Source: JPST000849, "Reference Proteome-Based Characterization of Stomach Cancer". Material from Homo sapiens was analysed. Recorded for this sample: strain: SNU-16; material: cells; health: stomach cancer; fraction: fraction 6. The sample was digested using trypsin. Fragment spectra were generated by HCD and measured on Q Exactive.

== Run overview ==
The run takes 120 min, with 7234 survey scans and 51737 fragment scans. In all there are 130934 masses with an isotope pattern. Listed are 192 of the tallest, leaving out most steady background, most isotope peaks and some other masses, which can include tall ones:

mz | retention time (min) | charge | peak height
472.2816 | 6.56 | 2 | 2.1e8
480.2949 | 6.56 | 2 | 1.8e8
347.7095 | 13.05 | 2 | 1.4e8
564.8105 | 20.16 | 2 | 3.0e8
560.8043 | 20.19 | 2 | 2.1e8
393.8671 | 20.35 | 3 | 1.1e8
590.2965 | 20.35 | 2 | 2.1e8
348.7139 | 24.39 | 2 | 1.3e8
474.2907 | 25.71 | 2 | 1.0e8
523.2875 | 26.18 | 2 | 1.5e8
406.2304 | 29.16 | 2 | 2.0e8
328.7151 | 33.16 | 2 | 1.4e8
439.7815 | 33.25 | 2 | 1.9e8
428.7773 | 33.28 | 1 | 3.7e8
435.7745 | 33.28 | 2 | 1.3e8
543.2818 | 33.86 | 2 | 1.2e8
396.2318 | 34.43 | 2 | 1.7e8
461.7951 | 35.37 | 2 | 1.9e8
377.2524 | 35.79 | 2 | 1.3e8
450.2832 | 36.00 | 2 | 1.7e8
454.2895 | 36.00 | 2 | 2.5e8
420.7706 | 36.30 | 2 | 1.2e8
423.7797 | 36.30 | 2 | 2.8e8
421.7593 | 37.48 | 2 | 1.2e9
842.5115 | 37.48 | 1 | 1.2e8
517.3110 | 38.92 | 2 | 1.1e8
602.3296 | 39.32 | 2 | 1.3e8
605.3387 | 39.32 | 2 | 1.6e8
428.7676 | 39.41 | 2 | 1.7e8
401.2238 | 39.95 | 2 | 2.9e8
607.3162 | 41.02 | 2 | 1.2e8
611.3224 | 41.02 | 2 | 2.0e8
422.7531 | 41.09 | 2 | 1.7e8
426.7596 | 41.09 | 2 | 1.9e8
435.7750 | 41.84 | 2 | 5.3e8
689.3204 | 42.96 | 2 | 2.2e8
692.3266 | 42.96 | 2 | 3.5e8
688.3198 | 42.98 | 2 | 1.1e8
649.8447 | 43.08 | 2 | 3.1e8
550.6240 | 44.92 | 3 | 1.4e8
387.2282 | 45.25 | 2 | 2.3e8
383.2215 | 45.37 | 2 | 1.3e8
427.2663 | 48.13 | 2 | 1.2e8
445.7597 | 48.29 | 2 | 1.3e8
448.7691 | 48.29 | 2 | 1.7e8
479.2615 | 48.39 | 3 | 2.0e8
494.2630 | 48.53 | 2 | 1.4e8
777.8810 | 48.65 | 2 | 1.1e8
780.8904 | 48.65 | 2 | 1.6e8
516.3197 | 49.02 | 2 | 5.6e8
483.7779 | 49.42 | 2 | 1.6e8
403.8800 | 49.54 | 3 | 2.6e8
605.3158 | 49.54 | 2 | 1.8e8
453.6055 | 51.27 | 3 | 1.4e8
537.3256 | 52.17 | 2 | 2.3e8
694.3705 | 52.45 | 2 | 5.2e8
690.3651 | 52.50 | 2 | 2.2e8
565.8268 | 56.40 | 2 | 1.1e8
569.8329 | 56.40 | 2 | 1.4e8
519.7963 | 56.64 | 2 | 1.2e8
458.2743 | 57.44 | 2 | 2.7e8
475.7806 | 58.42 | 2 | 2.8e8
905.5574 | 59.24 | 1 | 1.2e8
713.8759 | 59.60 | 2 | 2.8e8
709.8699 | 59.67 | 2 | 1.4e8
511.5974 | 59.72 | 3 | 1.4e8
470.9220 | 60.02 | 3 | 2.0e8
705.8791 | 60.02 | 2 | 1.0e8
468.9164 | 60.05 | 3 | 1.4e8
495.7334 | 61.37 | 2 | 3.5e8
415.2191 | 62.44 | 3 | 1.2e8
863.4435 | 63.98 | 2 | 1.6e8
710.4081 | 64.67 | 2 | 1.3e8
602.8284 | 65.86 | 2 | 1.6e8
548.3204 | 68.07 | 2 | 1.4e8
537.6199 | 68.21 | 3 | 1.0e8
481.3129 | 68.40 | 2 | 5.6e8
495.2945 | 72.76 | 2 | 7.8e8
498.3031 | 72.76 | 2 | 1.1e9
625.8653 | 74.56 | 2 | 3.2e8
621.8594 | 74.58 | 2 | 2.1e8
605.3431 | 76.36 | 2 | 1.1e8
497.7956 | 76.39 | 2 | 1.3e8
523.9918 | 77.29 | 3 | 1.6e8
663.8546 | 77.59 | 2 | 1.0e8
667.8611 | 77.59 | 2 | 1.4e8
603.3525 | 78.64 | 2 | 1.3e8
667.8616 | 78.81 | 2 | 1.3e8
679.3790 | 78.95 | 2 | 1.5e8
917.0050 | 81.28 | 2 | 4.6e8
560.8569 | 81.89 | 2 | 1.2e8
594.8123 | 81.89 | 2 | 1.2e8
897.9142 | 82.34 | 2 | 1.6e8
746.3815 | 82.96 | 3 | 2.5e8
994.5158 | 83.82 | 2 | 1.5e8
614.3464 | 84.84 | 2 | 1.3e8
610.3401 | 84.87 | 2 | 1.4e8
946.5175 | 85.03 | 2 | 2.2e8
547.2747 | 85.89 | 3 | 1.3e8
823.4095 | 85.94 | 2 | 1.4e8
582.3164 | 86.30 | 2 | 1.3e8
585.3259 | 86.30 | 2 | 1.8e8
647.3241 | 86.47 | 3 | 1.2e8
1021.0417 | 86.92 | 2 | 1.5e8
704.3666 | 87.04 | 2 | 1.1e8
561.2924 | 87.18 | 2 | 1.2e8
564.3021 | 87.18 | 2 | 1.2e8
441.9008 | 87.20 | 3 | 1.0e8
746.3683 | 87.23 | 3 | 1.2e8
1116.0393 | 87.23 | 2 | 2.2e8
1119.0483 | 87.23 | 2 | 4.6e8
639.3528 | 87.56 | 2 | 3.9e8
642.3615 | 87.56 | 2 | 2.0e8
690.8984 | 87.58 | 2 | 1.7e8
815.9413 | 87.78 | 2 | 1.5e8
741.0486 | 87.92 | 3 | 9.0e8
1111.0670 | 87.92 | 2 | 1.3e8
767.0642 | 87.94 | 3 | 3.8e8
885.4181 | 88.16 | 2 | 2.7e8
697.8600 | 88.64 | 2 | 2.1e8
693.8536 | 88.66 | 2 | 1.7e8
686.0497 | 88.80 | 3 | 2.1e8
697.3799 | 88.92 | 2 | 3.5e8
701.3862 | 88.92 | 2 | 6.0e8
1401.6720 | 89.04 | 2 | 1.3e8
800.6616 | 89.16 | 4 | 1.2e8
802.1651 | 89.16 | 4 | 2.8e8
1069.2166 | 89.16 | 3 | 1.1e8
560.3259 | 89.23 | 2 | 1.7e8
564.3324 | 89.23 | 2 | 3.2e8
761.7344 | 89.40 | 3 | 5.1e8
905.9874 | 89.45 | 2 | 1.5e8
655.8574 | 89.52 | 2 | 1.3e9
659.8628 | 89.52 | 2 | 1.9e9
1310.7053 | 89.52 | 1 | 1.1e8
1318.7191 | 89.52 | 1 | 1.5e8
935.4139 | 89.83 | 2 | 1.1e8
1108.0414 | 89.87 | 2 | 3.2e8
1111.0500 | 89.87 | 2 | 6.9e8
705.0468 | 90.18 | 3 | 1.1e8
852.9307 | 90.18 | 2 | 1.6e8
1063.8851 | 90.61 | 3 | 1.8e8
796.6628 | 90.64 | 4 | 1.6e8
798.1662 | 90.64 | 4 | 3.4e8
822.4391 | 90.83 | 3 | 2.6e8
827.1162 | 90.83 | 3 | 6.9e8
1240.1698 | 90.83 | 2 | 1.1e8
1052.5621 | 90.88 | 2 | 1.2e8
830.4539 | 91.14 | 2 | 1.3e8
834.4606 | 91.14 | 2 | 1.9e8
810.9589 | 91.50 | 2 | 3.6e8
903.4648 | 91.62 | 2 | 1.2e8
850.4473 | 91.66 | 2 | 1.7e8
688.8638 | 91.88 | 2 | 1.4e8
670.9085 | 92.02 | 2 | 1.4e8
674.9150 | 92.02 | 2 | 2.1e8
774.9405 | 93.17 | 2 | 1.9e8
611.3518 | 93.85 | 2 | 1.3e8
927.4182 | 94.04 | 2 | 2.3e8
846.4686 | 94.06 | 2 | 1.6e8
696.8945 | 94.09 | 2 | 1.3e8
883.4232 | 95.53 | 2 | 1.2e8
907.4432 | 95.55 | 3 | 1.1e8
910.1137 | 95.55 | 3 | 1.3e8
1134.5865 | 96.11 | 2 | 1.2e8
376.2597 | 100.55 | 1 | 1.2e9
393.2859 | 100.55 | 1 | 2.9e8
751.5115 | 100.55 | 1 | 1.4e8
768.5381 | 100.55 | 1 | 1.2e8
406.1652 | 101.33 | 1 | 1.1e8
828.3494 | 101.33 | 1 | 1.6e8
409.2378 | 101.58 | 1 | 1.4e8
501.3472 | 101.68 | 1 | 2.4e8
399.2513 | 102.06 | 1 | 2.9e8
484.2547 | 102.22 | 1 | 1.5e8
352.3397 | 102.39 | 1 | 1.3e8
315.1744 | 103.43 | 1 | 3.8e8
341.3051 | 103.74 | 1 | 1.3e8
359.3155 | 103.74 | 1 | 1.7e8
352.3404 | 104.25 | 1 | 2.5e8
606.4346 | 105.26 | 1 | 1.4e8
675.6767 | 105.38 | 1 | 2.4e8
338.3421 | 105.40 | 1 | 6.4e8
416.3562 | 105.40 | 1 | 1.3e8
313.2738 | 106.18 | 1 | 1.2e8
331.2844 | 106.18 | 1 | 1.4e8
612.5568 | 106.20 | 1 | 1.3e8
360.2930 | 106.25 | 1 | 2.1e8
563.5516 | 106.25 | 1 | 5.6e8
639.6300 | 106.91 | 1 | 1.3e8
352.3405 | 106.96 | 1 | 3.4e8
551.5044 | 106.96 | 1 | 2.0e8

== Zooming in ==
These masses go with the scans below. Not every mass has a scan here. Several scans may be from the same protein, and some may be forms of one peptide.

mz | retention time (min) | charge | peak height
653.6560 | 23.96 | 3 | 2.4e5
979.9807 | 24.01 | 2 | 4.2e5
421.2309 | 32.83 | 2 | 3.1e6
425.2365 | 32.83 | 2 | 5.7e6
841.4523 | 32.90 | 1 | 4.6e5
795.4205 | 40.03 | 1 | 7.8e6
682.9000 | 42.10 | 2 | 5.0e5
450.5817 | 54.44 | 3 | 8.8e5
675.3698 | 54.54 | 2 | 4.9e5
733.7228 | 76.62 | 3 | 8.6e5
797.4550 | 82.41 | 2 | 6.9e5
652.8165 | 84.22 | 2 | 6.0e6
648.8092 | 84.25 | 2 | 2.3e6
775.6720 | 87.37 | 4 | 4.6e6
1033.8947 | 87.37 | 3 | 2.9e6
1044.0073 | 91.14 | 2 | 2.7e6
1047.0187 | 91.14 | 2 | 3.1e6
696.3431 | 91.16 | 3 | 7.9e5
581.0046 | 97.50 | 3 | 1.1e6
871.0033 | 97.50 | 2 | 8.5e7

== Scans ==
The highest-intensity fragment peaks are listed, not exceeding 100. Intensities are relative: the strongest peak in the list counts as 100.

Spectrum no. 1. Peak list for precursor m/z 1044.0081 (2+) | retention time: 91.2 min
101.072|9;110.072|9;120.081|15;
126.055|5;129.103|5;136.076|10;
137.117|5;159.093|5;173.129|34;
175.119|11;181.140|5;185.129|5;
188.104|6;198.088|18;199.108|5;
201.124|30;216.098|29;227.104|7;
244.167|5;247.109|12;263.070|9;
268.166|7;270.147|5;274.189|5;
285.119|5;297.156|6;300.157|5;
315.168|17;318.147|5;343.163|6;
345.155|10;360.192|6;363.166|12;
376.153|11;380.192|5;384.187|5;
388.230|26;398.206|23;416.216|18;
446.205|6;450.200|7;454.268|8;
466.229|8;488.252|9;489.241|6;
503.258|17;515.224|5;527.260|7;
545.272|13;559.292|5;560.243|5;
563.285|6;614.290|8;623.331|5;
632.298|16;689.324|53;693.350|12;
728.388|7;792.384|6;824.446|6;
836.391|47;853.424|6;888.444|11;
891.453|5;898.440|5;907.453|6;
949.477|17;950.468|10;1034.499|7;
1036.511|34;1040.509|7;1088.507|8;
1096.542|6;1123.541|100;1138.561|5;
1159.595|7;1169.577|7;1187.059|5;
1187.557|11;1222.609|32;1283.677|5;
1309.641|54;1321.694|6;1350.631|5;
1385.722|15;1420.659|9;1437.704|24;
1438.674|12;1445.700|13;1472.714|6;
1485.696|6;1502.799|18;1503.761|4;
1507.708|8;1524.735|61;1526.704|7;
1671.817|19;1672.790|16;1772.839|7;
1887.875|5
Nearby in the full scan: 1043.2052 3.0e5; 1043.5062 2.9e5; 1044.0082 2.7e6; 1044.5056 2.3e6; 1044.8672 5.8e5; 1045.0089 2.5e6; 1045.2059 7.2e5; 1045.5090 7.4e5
Fragment assignments: y1 at 175.119 | y2 at 274.189 | y3 at 388.230 | y4 at 503.258 | y5 at 632.298 | y6 at 689.324 | y7 at 836.391 | y8 at 949.477 | y9 at 1036.511 | y10 at 1123.541 | y11 at 1222.609 | y12 at 1309.641 | y13 at 1437.704 | y14 at 1524.735 | y15 at 1671.817 | y16 at 1772.839 | b2 at 201.124 | b3 at 315.168 | b4 at 416.216 | b5 at 563.285 | y5-H2O at 614.290 | y14-NH3 at 1507.708 | b3-H2O at 297.156 | b4-H2O at 398.206 | b5-H2O at 545.272 | a2 at 173.129 | int. NT-CO at 188.104 | int. NT-H2O at 198.088 | int. NT at 216.098 | int. NTF-H2O at 345.155 | int. NTF at 363.166 | int. NTFS at 450.200 | Imm-Q at 101.072 | Imm-F at 120.081
Possible sequences:
1) TVNTFSQSVSSLFGEDNVR	confident
Source protein: BRI3-binding protein (BRI3BP, Q8WY22)

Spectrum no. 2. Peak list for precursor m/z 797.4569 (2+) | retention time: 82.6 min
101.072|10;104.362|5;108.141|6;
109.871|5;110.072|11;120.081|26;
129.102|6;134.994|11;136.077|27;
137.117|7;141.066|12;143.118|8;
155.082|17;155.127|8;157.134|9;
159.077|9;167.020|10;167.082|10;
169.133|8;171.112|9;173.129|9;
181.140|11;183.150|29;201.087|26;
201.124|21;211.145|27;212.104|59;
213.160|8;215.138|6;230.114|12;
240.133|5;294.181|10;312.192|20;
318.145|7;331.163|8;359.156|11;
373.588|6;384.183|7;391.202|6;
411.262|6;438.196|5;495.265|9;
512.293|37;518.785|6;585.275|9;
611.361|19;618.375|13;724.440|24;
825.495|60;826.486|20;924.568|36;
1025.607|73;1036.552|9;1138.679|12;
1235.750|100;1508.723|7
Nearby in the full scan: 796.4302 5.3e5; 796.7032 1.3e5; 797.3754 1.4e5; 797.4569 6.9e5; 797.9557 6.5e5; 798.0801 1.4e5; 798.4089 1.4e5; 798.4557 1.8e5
Fragment assignments: y1 at 181.140 | y4 at 512.293 | y5 at 611.361 | y6 at 724.440 | y7 at 825.495 | y8 at 924.568 | y9 at 1025.607 | y10 at 1138.679 | y11 at 1235.750 | y11 2+ at 618.375 | b2 at 159.077 | b3 at 230.114 | b4 at 359.156 | y4-NH3 at 495.265 | b2-H2O at 141.066 | b3-H2O at 212.104 | b5-H2O at 438.196 | a4 at 331.163 | int. TV-CO at 173.129 | int. PI-CO at 183.150 | int. AE at 201.087 | int. TV at 201.124 | int. PI at 211.145 | int. IV at 213.160 | int. IT at 215.138 | int. PIT-H2O at 294.181 | int. PIT at 312.192 | int. PITV at 411.262 | Imm-Y at 136.077
Possible sequences:
1) GTAEPITVTIVPAYR[+6.0201]	confident
Source protein: 2'-5'-oligoadenylate synthase-like protein (OASL, Q15646)

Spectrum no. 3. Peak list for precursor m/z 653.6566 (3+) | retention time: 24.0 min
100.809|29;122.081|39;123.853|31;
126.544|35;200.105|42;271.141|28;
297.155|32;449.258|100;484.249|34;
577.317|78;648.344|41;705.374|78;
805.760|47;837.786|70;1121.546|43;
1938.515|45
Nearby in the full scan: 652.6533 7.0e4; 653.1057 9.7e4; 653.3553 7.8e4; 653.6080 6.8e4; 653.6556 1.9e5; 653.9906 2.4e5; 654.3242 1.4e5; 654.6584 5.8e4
Fragment assignments: y5 at 449.258 | y7 at 577.317 | y8 at 648.344 | y9 at 705.374 | b3 at 200.105 | b4 at 271.141 | b7 at 484.249 | int. AGAP at 297.155
Possible sequences:
1) GAAAAAAASGAAGGGGGGAGAGAPGGGR[+6.0201]	fairly confident
Source protein: Integrator complex subunit 3 (INTS3, Q68E01)

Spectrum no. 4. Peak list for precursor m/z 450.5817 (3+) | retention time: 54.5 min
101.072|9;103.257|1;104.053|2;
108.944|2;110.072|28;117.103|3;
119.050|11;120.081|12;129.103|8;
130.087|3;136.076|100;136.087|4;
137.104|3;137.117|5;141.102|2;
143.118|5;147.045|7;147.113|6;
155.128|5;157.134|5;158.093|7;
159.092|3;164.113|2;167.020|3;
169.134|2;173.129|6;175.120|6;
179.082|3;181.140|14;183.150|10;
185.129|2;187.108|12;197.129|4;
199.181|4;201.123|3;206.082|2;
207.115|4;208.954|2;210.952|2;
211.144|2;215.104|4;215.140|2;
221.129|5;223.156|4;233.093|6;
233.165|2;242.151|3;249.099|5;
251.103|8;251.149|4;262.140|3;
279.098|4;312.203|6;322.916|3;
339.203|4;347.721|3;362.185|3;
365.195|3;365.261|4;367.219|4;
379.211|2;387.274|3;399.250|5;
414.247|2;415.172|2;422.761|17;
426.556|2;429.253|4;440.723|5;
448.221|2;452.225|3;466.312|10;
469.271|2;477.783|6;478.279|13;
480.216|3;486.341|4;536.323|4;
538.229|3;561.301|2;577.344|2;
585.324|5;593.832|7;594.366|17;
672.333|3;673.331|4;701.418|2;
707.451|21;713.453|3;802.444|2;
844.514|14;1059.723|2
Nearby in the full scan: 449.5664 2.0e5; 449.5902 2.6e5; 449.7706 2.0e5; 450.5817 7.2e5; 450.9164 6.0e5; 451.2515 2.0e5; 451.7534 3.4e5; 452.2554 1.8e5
Fragment assignments: y1 at 181.140 | y3 at 365.261 | y4 at 466.312 | y5 at 594.366 | y6 at 707.451 | y7 at 844.514 | y7 2+ at 422.761 | y9 2+ at 536.323 | y10 2+ at 593.832 | b2 at 279.098 | y1-NH3 at 164.113 | y5-NH3 at 577.344 | y7-NH3 2+ at 414.247 | y8-H2O 2+ at 477.783 | y8-NH3 2+ at 478.279 | y10-NH3 2+ at 585.324 | a2 at 251.103 | int. AL-CO at 157.134 | int. AL at 185.129 | int. DV-CO at 187.108 | int. DV at 215.104 | int. HL-CO at 223.156 | int. LQ at 242.151 | int. HL at 251.149 | int. VQH at 365.195 | int. QHL at 379.211 | Imm-Q at 101.072 | Imm-H at 110.072 | Imm-Y at 136.076
Possible sequences:
1) YDVQHLQTALR[+6.0201]	confident
Source protein: Golgi SNAP receptor complex member 2 (GOSR2, O14653)

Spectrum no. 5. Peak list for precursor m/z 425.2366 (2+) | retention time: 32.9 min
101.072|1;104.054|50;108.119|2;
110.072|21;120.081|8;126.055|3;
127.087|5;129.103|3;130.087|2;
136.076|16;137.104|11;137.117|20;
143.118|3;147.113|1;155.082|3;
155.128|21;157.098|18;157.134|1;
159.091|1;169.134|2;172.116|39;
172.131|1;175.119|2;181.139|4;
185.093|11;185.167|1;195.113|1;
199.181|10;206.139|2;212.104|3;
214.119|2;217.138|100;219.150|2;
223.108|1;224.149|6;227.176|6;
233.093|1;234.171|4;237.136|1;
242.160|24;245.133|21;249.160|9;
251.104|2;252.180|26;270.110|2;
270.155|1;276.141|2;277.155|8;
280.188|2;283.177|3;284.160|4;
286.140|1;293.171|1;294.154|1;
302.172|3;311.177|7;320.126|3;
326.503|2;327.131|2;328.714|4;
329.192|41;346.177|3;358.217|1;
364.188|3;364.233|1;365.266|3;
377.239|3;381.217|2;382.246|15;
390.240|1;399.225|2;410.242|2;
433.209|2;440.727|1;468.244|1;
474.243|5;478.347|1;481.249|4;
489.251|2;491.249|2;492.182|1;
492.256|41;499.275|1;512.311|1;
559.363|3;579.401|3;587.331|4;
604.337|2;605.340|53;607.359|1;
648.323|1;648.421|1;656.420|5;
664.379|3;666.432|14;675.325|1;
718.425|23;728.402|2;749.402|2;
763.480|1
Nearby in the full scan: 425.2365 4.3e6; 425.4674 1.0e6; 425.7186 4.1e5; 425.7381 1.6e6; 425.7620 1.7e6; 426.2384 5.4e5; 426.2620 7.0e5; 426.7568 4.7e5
Fragment assignments: y1 at 155.128 | y2 at 242.160 | y3 at 329.192 | y4 at 492.256 | y5 at 605.340 | y6 at 718.425 | b2 at 245.133 | b3 at 358.217 | y1-H2O at 137.117 | y2-H2O at 224.149 | y3-H2O at 311.177 | y4-H2O at 474.243 | y5-H2O at 587.331 | a2 at 217.138 | int. LI-CO at 199.181 | int. YS-CO at 223.108 | int. LI at 227.176 | int. YS-H2O at 233.093 | int. IY-CO at 249.160 | int. YS at 251.104 | int. IY at 277.155 | int. IYS-H2O at 346.177 | int. IYS at 364.188 | int. LIY at 390.240 | Imm-M at 104.054 | Imm-Y at 136.076
Possible sequences:
1) MLIYSSK[+8.0142]	leaning
2) MLLYSSK[+8.0142]	doubtful
The sequence fits with Ile and with Leu.
Source protein: Golgi reassembly-stacking protein 2 (GORASP2, Q9H8Y8) (or a close relative)

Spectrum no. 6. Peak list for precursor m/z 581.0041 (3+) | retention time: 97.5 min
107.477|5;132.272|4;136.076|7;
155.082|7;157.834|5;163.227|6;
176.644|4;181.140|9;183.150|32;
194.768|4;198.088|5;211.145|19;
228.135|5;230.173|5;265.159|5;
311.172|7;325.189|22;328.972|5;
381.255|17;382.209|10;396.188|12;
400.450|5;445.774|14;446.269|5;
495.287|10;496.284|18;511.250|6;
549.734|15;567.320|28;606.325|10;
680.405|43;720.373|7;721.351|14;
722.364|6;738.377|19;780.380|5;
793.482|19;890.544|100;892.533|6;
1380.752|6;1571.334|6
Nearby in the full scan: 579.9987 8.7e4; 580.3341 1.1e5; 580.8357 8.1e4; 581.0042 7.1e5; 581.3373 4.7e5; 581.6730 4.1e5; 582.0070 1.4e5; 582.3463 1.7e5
Fragment assignments: y1 at 181.140 | y3 at 381.255 | y4 at 496.284 | y5 at 567.320 | y6 at 680.405 | y7 at 793.482 | y8 at 890.544 | y8 2+ at 445.774 | b6 at 511.250 | b8 at 738.377 | y2-NH3 at 265.159 | b5-H2O at 396.188 | b7-H2O at 606.325 | b8-H2O at 720.373 | b8-NH3 at 721.351 | int. GP at 155.082 | int. PL-CO at 183.150 | int. PL at 211.145 | int. LN at 228.135 | int. PLN at 325.189 | int. GPLN at 382.209
Possible sequences:
1) EGGLGPLNIPLLADVTR[+6.0201]	confident
Source protein: Peroxiredoxin-2 (PRDX2, P32119)

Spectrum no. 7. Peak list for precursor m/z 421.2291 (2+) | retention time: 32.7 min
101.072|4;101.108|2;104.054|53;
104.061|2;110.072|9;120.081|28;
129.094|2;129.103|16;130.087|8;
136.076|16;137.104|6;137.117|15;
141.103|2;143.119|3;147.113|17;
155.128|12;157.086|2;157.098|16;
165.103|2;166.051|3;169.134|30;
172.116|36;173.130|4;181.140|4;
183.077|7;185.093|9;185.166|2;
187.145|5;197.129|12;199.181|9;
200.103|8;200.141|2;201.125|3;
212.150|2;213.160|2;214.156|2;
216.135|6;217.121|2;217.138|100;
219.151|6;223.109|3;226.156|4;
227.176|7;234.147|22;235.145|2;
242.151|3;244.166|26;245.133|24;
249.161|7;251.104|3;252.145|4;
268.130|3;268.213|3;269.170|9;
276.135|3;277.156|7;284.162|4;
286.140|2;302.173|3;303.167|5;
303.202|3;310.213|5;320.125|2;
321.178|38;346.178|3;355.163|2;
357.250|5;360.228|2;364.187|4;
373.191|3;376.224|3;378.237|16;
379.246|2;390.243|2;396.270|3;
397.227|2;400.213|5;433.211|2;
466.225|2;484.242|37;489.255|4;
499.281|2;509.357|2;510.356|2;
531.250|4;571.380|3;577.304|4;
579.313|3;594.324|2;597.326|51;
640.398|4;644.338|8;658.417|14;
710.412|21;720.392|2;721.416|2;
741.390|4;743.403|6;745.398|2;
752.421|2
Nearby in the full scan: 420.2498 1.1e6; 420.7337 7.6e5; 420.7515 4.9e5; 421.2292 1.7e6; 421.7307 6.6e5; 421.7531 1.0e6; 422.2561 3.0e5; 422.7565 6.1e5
Fragment assignments: y1 at 147.113 | y2 at 234.147 | y3 at 321.178 | y4 at 484.242 | y5 at 597.326 | y6 at 710.412 | b2 at 245.133 | y1-H2O at 129.103 | y1-NH3 at 130.087 | y2-H2O at 216.135 | y2-NH3 at 217.121 | y3-H2O at 303.167 | y5-H2O at 579.313 | a2 at 217.138 | int. LI-CO at 199.181 | int. YS-CO at 223.109 | int. LI at 227.176 | int. IY-CO at 249.161 | int. YS at 251.104 | int. IY at 277.156 | int. IYS-H2O at 346.178 | int. IYS at 364.187 | int. LIY at 390.243 | Imm-K at 101.108 | Imm-M at 104.054 | Imm-Y at 136.076
Possible sequences:
1) MLIYSSK	fairly confident
2) MLLYSSK	doubtful
The sequence fits with Ile and with Leu.
Source protein: Golgi reassembly-stacking protein 2 (GORASP2, Q9H8Y8) (or a close relative)

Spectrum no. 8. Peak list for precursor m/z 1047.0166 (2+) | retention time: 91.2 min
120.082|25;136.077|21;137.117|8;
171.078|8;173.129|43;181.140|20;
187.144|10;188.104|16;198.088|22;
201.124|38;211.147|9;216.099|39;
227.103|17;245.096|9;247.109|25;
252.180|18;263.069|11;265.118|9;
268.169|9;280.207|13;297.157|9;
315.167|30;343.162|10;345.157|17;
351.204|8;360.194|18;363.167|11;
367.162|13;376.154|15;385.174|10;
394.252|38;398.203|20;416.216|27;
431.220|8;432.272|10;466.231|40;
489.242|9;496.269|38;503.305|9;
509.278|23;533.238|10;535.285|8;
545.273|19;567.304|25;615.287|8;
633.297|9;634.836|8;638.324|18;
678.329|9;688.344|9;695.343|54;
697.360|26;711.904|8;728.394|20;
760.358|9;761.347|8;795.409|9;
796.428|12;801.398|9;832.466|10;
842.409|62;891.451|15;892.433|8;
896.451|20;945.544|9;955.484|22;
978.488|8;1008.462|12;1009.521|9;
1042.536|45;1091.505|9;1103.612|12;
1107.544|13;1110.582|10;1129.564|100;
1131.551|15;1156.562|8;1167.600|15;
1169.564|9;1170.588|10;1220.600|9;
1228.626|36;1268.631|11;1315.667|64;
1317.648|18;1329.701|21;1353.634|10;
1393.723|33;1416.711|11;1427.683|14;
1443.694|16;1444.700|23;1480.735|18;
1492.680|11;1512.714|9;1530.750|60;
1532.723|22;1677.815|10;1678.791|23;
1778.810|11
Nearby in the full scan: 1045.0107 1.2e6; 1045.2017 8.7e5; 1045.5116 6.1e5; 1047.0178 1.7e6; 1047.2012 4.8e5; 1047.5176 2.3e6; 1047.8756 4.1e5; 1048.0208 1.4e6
Relative to scan 1, this peptide measures about 6.02 Da heavier. Shared peaks include that scan's b2, b3 and b4. Shifted by that mass: that scan's y1 to 181.140, y2 to 280.207, y3 to 394.252, y4 to 509.278, y5 to 638.324.
Fragment assignments: y1 at 181.140 | y2 at 280.207 | y3 at 394.252 | y4 at 509.278 | y5 at 638.324 | y6 at 695.343 | y7 at 842.409 | y8 at 955.484 | y9 at 1042.536 | y10 at 1129.564 | y11 at 1228.626 | y12 at 1315.667 | y14 at 1530.750 | y15 at 1677.815 | b2 at 201.124 | b3 at 315.167 | b4 at 416.216 | b3-H2O at 297.157 | b4-H2O at 398.203 | b5-H2O at 545.273 | b6-NH3 at 633.297 | b7-H2O at 760.358 | b7-NH3 at 761.347 | a2 at 173.129 | int. NT-CO at 188.104 | int. NT-H2O at 198.088 | int. NT at 216.099 | int. NTF-H2O at 345.157 | int. NTF at 363.167 | Imm-F at 120.082
Possible sequences:
1) TVNTFSQSVSSLFGEDNVR[+6.0201]	confident
Source protein: BRI3-binding protein (BRI3BP, Q8WY22)

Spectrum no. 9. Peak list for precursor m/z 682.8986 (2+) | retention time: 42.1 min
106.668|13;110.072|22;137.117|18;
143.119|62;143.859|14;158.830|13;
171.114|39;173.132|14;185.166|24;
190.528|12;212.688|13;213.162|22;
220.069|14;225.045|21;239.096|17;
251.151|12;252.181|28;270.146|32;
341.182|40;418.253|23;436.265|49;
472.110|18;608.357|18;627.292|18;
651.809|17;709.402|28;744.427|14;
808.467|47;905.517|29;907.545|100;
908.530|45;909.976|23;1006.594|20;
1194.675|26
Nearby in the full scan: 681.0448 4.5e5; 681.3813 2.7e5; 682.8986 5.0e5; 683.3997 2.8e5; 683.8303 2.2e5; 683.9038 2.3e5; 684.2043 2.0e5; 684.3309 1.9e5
Fragment assignments: y2 at 252.181 | y4 at 436.265 | y6 at 608.357 | y7 at 709.402 | y8 at 808.467 | y9 at 907.545 | y10 at 1006.594 | y12 at 1194.675 | b2 at 171.114 | y1-H2O at 137.117 | y4-H2O at 418.253 | b4-H2O at 341.182 | a2 at 143.119 | int. TAP at 270.146
Possible sequences:
1) AVSTVVVTTAPSPK[+8.0142]	confident
Source protein: Nuclear factor related to kappa-B-binding protein (NFRKB, Q6P4R8)

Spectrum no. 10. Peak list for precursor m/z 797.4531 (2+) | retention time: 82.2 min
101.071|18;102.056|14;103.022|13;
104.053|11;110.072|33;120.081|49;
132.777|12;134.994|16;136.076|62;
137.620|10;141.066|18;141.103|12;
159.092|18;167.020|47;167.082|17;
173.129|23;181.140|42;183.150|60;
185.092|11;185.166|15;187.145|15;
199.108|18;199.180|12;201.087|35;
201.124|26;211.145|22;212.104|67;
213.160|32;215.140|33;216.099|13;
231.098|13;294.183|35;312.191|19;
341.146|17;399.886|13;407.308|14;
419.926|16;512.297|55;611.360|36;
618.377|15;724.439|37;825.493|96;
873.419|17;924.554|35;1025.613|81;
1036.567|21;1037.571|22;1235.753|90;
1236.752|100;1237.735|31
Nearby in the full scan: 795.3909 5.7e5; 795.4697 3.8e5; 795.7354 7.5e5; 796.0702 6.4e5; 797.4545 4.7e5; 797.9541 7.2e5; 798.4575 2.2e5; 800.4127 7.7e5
The same precursor as scan 2 and at about the same time. Shared peaks include that scan's y4, y5, y6, y7, y8, y9, y11 and y11 2+.
Fragment assignments: y1 at 181.140 | y4 at 512.297 | y5 at 611.360 | y6 at 724.439 | y7 at 825.493 | y8 at 924.554 | y9 at 1025.613 | y11 at 1235.753 | y11 2+ at 618.377 | b2-H2O at 141.066 | b3-H2O at 212.104 | b4-H2O at 341.146 | int. TV-CO at 173.129 | int. PI-CO at 183.150 | int. IV-CO at 185.166 | int. IT-CO at 187.145 | int. AE at 201.087 | int. TV at 201.124 | int. PI at 211.145 | int. IV at 213.160 | int. IT at 215.140 | int. PIT-H2O at 294.183 | int. PIT at 312.191 | Imm-E at 102.056 | Imm-Y at 136.076 | y11 13C at 1236.752
Possible sequences:
1) GTAEPITVTIVPAYR[+6.0201]	confident
Source protein: 2'-5'-oligoadenylate synthase-like protein (OASL, Q15646)

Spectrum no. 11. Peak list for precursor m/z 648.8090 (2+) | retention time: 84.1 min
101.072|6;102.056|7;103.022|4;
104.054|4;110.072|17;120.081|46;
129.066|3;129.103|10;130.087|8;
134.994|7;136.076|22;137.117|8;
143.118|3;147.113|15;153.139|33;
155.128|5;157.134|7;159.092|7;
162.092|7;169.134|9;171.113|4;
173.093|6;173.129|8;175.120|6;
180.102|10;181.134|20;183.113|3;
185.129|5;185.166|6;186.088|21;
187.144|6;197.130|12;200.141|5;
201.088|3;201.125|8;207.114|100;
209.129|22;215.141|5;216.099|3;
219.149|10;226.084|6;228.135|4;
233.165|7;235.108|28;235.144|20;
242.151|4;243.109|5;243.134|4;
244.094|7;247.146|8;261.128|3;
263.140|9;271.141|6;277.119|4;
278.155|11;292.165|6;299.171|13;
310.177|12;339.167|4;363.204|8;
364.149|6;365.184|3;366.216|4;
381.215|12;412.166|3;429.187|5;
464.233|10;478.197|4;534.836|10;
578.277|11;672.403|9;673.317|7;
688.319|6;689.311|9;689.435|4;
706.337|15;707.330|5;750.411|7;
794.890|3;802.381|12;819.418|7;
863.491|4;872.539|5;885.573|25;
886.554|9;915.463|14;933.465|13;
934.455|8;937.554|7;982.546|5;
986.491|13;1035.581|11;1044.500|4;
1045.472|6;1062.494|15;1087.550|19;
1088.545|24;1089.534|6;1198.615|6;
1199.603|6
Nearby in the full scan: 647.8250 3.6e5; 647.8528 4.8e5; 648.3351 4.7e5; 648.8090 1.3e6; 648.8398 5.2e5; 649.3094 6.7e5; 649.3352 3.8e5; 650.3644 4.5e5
Fragment assignments: y1 at 147.113 | y2 at 278.155 | y3 at 464.233 | y4 at 578.277 | y5 at 706.337 | y6 at 819.418 | y7 at 933.465 | y8 at 1062.494 | b2 at 235.108 | b3 at 364.149 | b4 at 478.197 | y1-H2O at 129.103 | y1-NH3 at 130.087 | y2-NH3 at 261.128 | y5-NH3 at 689.311 | y8-H2O at 1044.500 | y8-NH3 at 1045.472 | a2 at 207.114 | int. QNW at 429.187 | Imm-Q at 101.072 | Imm-E at 102.056 | Imm-M at 104.054 | Imm-F at 120.081 | Imm-W at 159.092
Possible sequences:
1) SFENIQNWMK	confident
Source protein: Ras-related protein Rab-13 (RAB13, P51153)

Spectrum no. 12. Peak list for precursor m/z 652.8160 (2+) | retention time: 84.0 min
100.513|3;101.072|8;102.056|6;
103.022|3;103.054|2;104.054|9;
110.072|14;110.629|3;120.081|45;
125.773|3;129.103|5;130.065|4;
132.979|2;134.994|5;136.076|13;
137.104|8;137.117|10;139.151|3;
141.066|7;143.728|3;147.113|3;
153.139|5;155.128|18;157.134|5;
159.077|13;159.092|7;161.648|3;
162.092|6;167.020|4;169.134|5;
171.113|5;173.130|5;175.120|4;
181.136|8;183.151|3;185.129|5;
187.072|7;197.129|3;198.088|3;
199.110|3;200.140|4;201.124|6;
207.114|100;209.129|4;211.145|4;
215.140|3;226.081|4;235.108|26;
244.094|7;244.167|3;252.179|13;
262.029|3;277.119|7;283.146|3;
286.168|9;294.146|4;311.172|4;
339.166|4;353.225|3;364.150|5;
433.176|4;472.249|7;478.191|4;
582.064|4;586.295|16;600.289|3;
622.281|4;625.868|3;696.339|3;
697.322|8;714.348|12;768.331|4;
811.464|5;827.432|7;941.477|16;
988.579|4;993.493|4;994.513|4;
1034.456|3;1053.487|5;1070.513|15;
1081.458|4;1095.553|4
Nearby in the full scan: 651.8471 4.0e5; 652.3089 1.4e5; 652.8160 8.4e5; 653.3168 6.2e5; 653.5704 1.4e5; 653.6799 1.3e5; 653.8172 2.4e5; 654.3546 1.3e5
Relative to scan 11, this peptide measures about 8.01 Da heavier. Recurring here: that scan's b2, b3 and b4. Moved by the same mass: scan 11's y1 to 155.128, y2 to 286.168, y3 to 472.249, y4 to 586.295, y5 to 714.348.
Fragment assignments: y1 at 155.128 | y2 at 286.168 | y3 at 472.249 | y4 at 586.295 | y5 at 714.348 | y6 at 827.432 | y7 at 941.477 | y8 at 1070.513 | b2 at 235.108 | b3 at 364.150 | b4 at 478.191 | y1-H2O at 137.117 | y5-NH3 at 697.322 | y8-NH3 at 1053.487 | y9-H2O 2+ at 600.289 | a2 at 207.114 | int. EN-H2O at 226.081 | int. EN at 244.094 | int. FE at 277.119 | Imm-Q at 101.072 | Imm-E at 102.056 | Imm-M at 104.054 | Imm-F at 120.081 | Imm-W at 159.092
Possible sequences:
1) SFENIQNWMK[+8.0142]	confident
Source protein: Ras-related protein Rab-13 (RAB13, P51153)

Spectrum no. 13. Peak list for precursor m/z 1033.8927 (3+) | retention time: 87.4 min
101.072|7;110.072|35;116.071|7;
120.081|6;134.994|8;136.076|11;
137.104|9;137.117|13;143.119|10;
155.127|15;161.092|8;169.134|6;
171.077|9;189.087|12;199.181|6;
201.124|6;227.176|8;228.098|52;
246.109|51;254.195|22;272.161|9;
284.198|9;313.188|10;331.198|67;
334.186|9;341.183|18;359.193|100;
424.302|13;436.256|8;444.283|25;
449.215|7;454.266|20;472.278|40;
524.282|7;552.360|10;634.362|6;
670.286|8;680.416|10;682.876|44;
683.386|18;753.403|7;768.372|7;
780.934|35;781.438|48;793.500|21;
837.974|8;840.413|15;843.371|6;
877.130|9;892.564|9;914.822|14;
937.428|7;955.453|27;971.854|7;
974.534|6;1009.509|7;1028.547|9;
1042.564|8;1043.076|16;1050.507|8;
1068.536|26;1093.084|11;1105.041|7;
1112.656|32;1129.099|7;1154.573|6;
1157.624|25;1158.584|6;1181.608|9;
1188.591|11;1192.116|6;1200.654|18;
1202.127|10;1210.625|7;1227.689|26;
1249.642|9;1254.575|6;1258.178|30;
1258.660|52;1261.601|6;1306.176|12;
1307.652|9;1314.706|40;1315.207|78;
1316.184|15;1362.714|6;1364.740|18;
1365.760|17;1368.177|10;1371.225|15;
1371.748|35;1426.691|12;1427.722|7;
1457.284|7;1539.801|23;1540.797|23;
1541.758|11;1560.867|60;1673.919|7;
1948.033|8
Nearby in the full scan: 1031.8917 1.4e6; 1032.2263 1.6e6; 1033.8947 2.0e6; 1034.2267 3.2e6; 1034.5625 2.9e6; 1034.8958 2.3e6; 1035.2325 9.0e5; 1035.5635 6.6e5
Fragment assignments: y1 at 155.127 | y2 at 254.195 | y4 at 424.302 | y5 at 552.360 | y6 at 680.416 | y7 at 793.500 | y8 at 892.564 | y10 at 1112.656 | y11 at 1227.689 | y12 at 1364.740 | y12 2+ at 682.876 | y14 at 1560.867 | y14 2+ at 780.934 | y19 2+ at 1042.564 | y20 2+ at 1093.084 | y23 2+ at 1200.654 | y25 2+ at 1314.706 | y26 2+ at 1371.225 | b2 at 189.087 | b3 at 246.109 | b4 at 359.193 | b5 at 472.278 | b16 at 1539.801 | b24 2+ at 1210.625 | y1-H2O at 137.117 | y23-NH3 2+ at 1192.116 | y24-NH3 2+ at 1249.642 | y25-NH3 2+ at 1306.176 | y26-NH3 2+ at 1362.714 | b2-H2O at 171.077 | b3-H2O at 228.098 | b4-H2O at 341.183 | b5-H2O at 454.266 | a2 at 161.092 | a4 at 331.198 | a5 at 444.283 | int. LI-CO at 199.181 | int. LI at 227.176 | int. TGL at 272.161 | int. GLI at 284.198 | int. PVH at 334.186 | int. PVHD at 449.215 | Imm-Q at 101.072 | Imm-H at 110.072 | Imm-Y at 136.076 | y14 2+ 13C at 781.438 | y25 2+ 13C at 1315.207 | b16 13C at 1540.797
Possible sequences:
1) STGLILDSGATHTTAIPVHDGYVLQQGIVK[+8.0142]	confident
Source protein: Actin-like protein 6A (ACTL6A, O96019)

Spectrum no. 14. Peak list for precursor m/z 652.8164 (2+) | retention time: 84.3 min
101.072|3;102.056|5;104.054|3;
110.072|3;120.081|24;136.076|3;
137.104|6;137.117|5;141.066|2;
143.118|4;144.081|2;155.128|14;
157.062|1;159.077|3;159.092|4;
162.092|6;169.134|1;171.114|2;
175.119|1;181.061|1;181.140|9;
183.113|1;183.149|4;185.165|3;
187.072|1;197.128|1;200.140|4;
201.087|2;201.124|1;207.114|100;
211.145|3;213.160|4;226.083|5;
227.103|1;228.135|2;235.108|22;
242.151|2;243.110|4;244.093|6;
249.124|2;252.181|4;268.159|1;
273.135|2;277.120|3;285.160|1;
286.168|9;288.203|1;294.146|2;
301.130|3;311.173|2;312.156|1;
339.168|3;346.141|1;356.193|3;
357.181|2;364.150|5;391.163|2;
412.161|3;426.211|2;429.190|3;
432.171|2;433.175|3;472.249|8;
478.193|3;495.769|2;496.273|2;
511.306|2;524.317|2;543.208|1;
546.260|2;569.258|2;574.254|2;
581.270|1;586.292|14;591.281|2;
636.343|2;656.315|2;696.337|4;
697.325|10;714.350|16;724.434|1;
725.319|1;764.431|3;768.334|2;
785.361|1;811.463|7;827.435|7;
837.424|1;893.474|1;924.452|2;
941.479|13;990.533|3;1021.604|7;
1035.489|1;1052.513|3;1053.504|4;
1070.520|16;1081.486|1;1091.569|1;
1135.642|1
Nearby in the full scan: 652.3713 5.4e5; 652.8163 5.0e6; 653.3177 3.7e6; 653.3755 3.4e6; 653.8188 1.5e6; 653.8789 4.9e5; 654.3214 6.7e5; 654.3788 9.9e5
The same precursor as scan 12 and at about the same time. Recurring here: that scan's y1, y2, y3, y4, y5, y6, y7 and y8.
Fragment assignments: y1 at 155.128 | y2 at 286.168 | y3 at 472.249 | y4 at 586.292 | y5 at 714.350 | y6 at 827.435 | y7 at 941.479 | y8 at 1070.520 | b2 at 235.108 | b3 at 364.150 | b4 at 478.193 | b5 at 591.281 | y1-H2O at 137.117 | y2-H2O at 268.159 | y5-NH3 at 697.325 | y7-NH3 at 924.452 | y8-H2O at 1052.513 | y8-NH3 at 1053.504 | b3-H2O at 346.141 | b5-NH3 at 574.254 | a2 at 207.114 | int. NI-CO at 200.140 | int. EN-H2O at 226.083 | int. NI at 228.135 | int. IQ at 242.151 | int. QN at 243.110 | int. EN at 244.093 | int. FE-CO at 249.124 | int. NW-CO at 273.135 | int. FE at 277.120 | int. NW at 301.130 | int. NIQ at 356.193 | int. FEN at 391.163 | int. QNW at 429.190 | int. NWM at 432.171 | Imm-Q at 101.072 | Imm-E at 102.056 | Imm-M at 104.054 | Imm-F at 120.081 | Imm-W at 159.092
Possible sequences:
1) SFENIQNWMK[+8.0142]	confident
Source protein: Ras-related protein Rab-13 (RAB13, P51153)

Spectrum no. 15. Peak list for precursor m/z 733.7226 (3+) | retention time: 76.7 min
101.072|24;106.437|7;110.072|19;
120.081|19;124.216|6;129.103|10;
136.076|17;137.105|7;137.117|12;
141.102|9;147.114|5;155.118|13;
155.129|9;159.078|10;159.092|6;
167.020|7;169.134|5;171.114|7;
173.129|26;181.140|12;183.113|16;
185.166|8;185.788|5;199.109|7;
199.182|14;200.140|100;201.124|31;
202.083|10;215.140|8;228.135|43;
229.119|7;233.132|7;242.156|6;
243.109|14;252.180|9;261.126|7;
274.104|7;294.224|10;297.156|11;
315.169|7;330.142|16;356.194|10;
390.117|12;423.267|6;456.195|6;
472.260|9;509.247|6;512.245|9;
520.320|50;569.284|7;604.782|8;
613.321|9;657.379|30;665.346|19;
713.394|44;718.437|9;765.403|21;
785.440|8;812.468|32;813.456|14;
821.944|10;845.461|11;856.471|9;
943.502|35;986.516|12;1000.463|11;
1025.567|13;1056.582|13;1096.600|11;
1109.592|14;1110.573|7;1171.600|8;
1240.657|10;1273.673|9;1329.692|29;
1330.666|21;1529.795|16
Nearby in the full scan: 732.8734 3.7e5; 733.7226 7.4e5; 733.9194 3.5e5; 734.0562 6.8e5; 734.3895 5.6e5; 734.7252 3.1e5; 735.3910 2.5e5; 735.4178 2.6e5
Fragment assignments: y1 at 181.140 | y2 at 294.224 | y3 at 423.267 | y4 at 520.320 | y5 at 657.379 | y6 at 785.440 | y7 at 856.471 | y8 at 943.502 | y8 2+ at 472.260 | y9 at 1056.582 | y10 at 1171.600 | y12 at 1329.692 | y12 2+ at 665.346 | y14 at 1529.795 | y14 2+ at 765.403 | y15 2+ at 821.944 | y18 2+ at 986.516 | b2 at 228.135 | b3 at 315.169 | b3-H2O at 297.156 | a2 at 200.140 | int. GT at 159.078 | int. IG at 171.114 | int. IS-CO at 173.129 | int. IS-H2O at 183.113 | int. IS at 201.124 | int. SN at 202.083 | int. DI at 229.119 | int. NQ at 243.109 | int. GTD at 274.104 | int. SNQ at 330.142 | int. NQL at 356.194 | Imm-Q at 101.072 | Imm-H at 110.072
Possible sequences:
1) NISNQLSIGTDISAQHPELR[+6.0201]	confident
Source protein: Secernin-2 (SCRN2, Q96FV2)

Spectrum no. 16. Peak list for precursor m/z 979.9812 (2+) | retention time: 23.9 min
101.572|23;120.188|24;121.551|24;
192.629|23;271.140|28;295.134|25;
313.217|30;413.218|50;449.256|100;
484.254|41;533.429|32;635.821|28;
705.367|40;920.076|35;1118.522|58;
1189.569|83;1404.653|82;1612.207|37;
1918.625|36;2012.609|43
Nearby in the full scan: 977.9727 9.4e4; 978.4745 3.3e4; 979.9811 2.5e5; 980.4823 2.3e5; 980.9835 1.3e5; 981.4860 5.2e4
The same neutral mass as scan 3, at another charge and at about the same time. Shared peaks include scan 3's b4, b7, y5 and y9.
Fragment assignments: y5 at 449.256 | y9 at 705.367 | y16 at 1118.522 | y17 at 1189.569 | y20 at 1404.653 | b4 at 271.140 | b6 at 413.218 | b7 at 484.254
Possible sequences:
1) GAAAAAAASGAAGGGGGGAGAGAPGGGR[+6.0201]	fairly confident
Source protein: Integrator complex subunit 3 (INTS3, Q68E01)

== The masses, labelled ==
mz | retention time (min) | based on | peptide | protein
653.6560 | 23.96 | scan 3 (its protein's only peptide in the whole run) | GAAAAAAASGAAGGGGGGAGAGAPGGGR[+6.0201] | INTS3 (rests on one peptide)
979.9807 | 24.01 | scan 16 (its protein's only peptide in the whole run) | GAAAAAAASGAAGGGGGGAGAGAPGGGR[+6.0201] | INTS3 (rests on one peptide)
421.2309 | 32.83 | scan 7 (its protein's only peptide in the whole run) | MLIYSSK | GORASP2 (or a close relative) (rests on one peptide)
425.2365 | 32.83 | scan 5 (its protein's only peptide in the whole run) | MLIYSSK[+8.0142] (I or L uncertain) | GORASP2 (or a close relative) (rests on one peptide)
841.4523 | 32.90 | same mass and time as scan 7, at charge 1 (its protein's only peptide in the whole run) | MLIYSSK | GORASP2 (or a close relative) (rests on one peptide)
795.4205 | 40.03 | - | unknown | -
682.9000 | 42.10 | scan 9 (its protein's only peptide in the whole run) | AVSTVVVTTAPSPK[+8.0142] | NFRKB (rests on one peptide)
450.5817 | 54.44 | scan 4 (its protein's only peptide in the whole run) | YDVQHLQTALR[+6.0201] | GOSR2 (rests on one peptide)
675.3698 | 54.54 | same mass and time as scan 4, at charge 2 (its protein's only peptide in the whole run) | YDVQHLQTALR[+6.0201] | GOSR2 (rests on one peptide)
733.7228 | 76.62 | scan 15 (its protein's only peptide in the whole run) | NISNQLSIGTDISAQHPELR[+6.0201] | SCRN2 (rests on one peptide)
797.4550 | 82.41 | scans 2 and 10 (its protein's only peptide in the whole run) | GTAEPITVTIVPAYR[+6.0201] | OASL (rests on one peptide)
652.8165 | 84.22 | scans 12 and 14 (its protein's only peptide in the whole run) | SFENIQNWMK[+8.0142] | RAB13 (rests on one peptide)
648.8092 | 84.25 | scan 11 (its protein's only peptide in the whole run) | SFENIQNWMK | RAB13 (rests on one peptide)
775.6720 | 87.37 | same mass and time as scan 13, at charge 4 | STGLILDSGATHTTAIPVHDGYVLQQGIVK[+8.0142] | ACTL6A
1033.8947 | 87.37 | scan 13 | STGLILDSGATHTTAIPVHDGYVLQQGIVK[+8.0142] | ACTL6A
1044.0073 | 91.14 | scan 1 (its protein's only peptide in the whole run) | TVNTFSQSVSSLFGEDNVR | BRI3BP (rests on one peptide)
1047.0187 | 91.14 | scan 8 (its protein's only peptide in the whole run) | TVNTFSQSVSSLFGEDNVR[+6.0201] | BRI3BP (rests on one peptide)
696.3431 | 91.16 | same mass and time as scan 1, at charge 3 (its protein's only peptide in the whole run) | TVNTFSQSVSSLFGEDNVR | BRI3BP (rests on one peptide)
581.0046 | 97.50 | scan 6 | EGGLGPLNIPLLADVTR[+6.0201] | PRDX2
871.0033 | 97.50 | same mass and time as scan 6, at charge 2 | EGGLGPLNIPLLADVTR[+6.0201] | PRDX2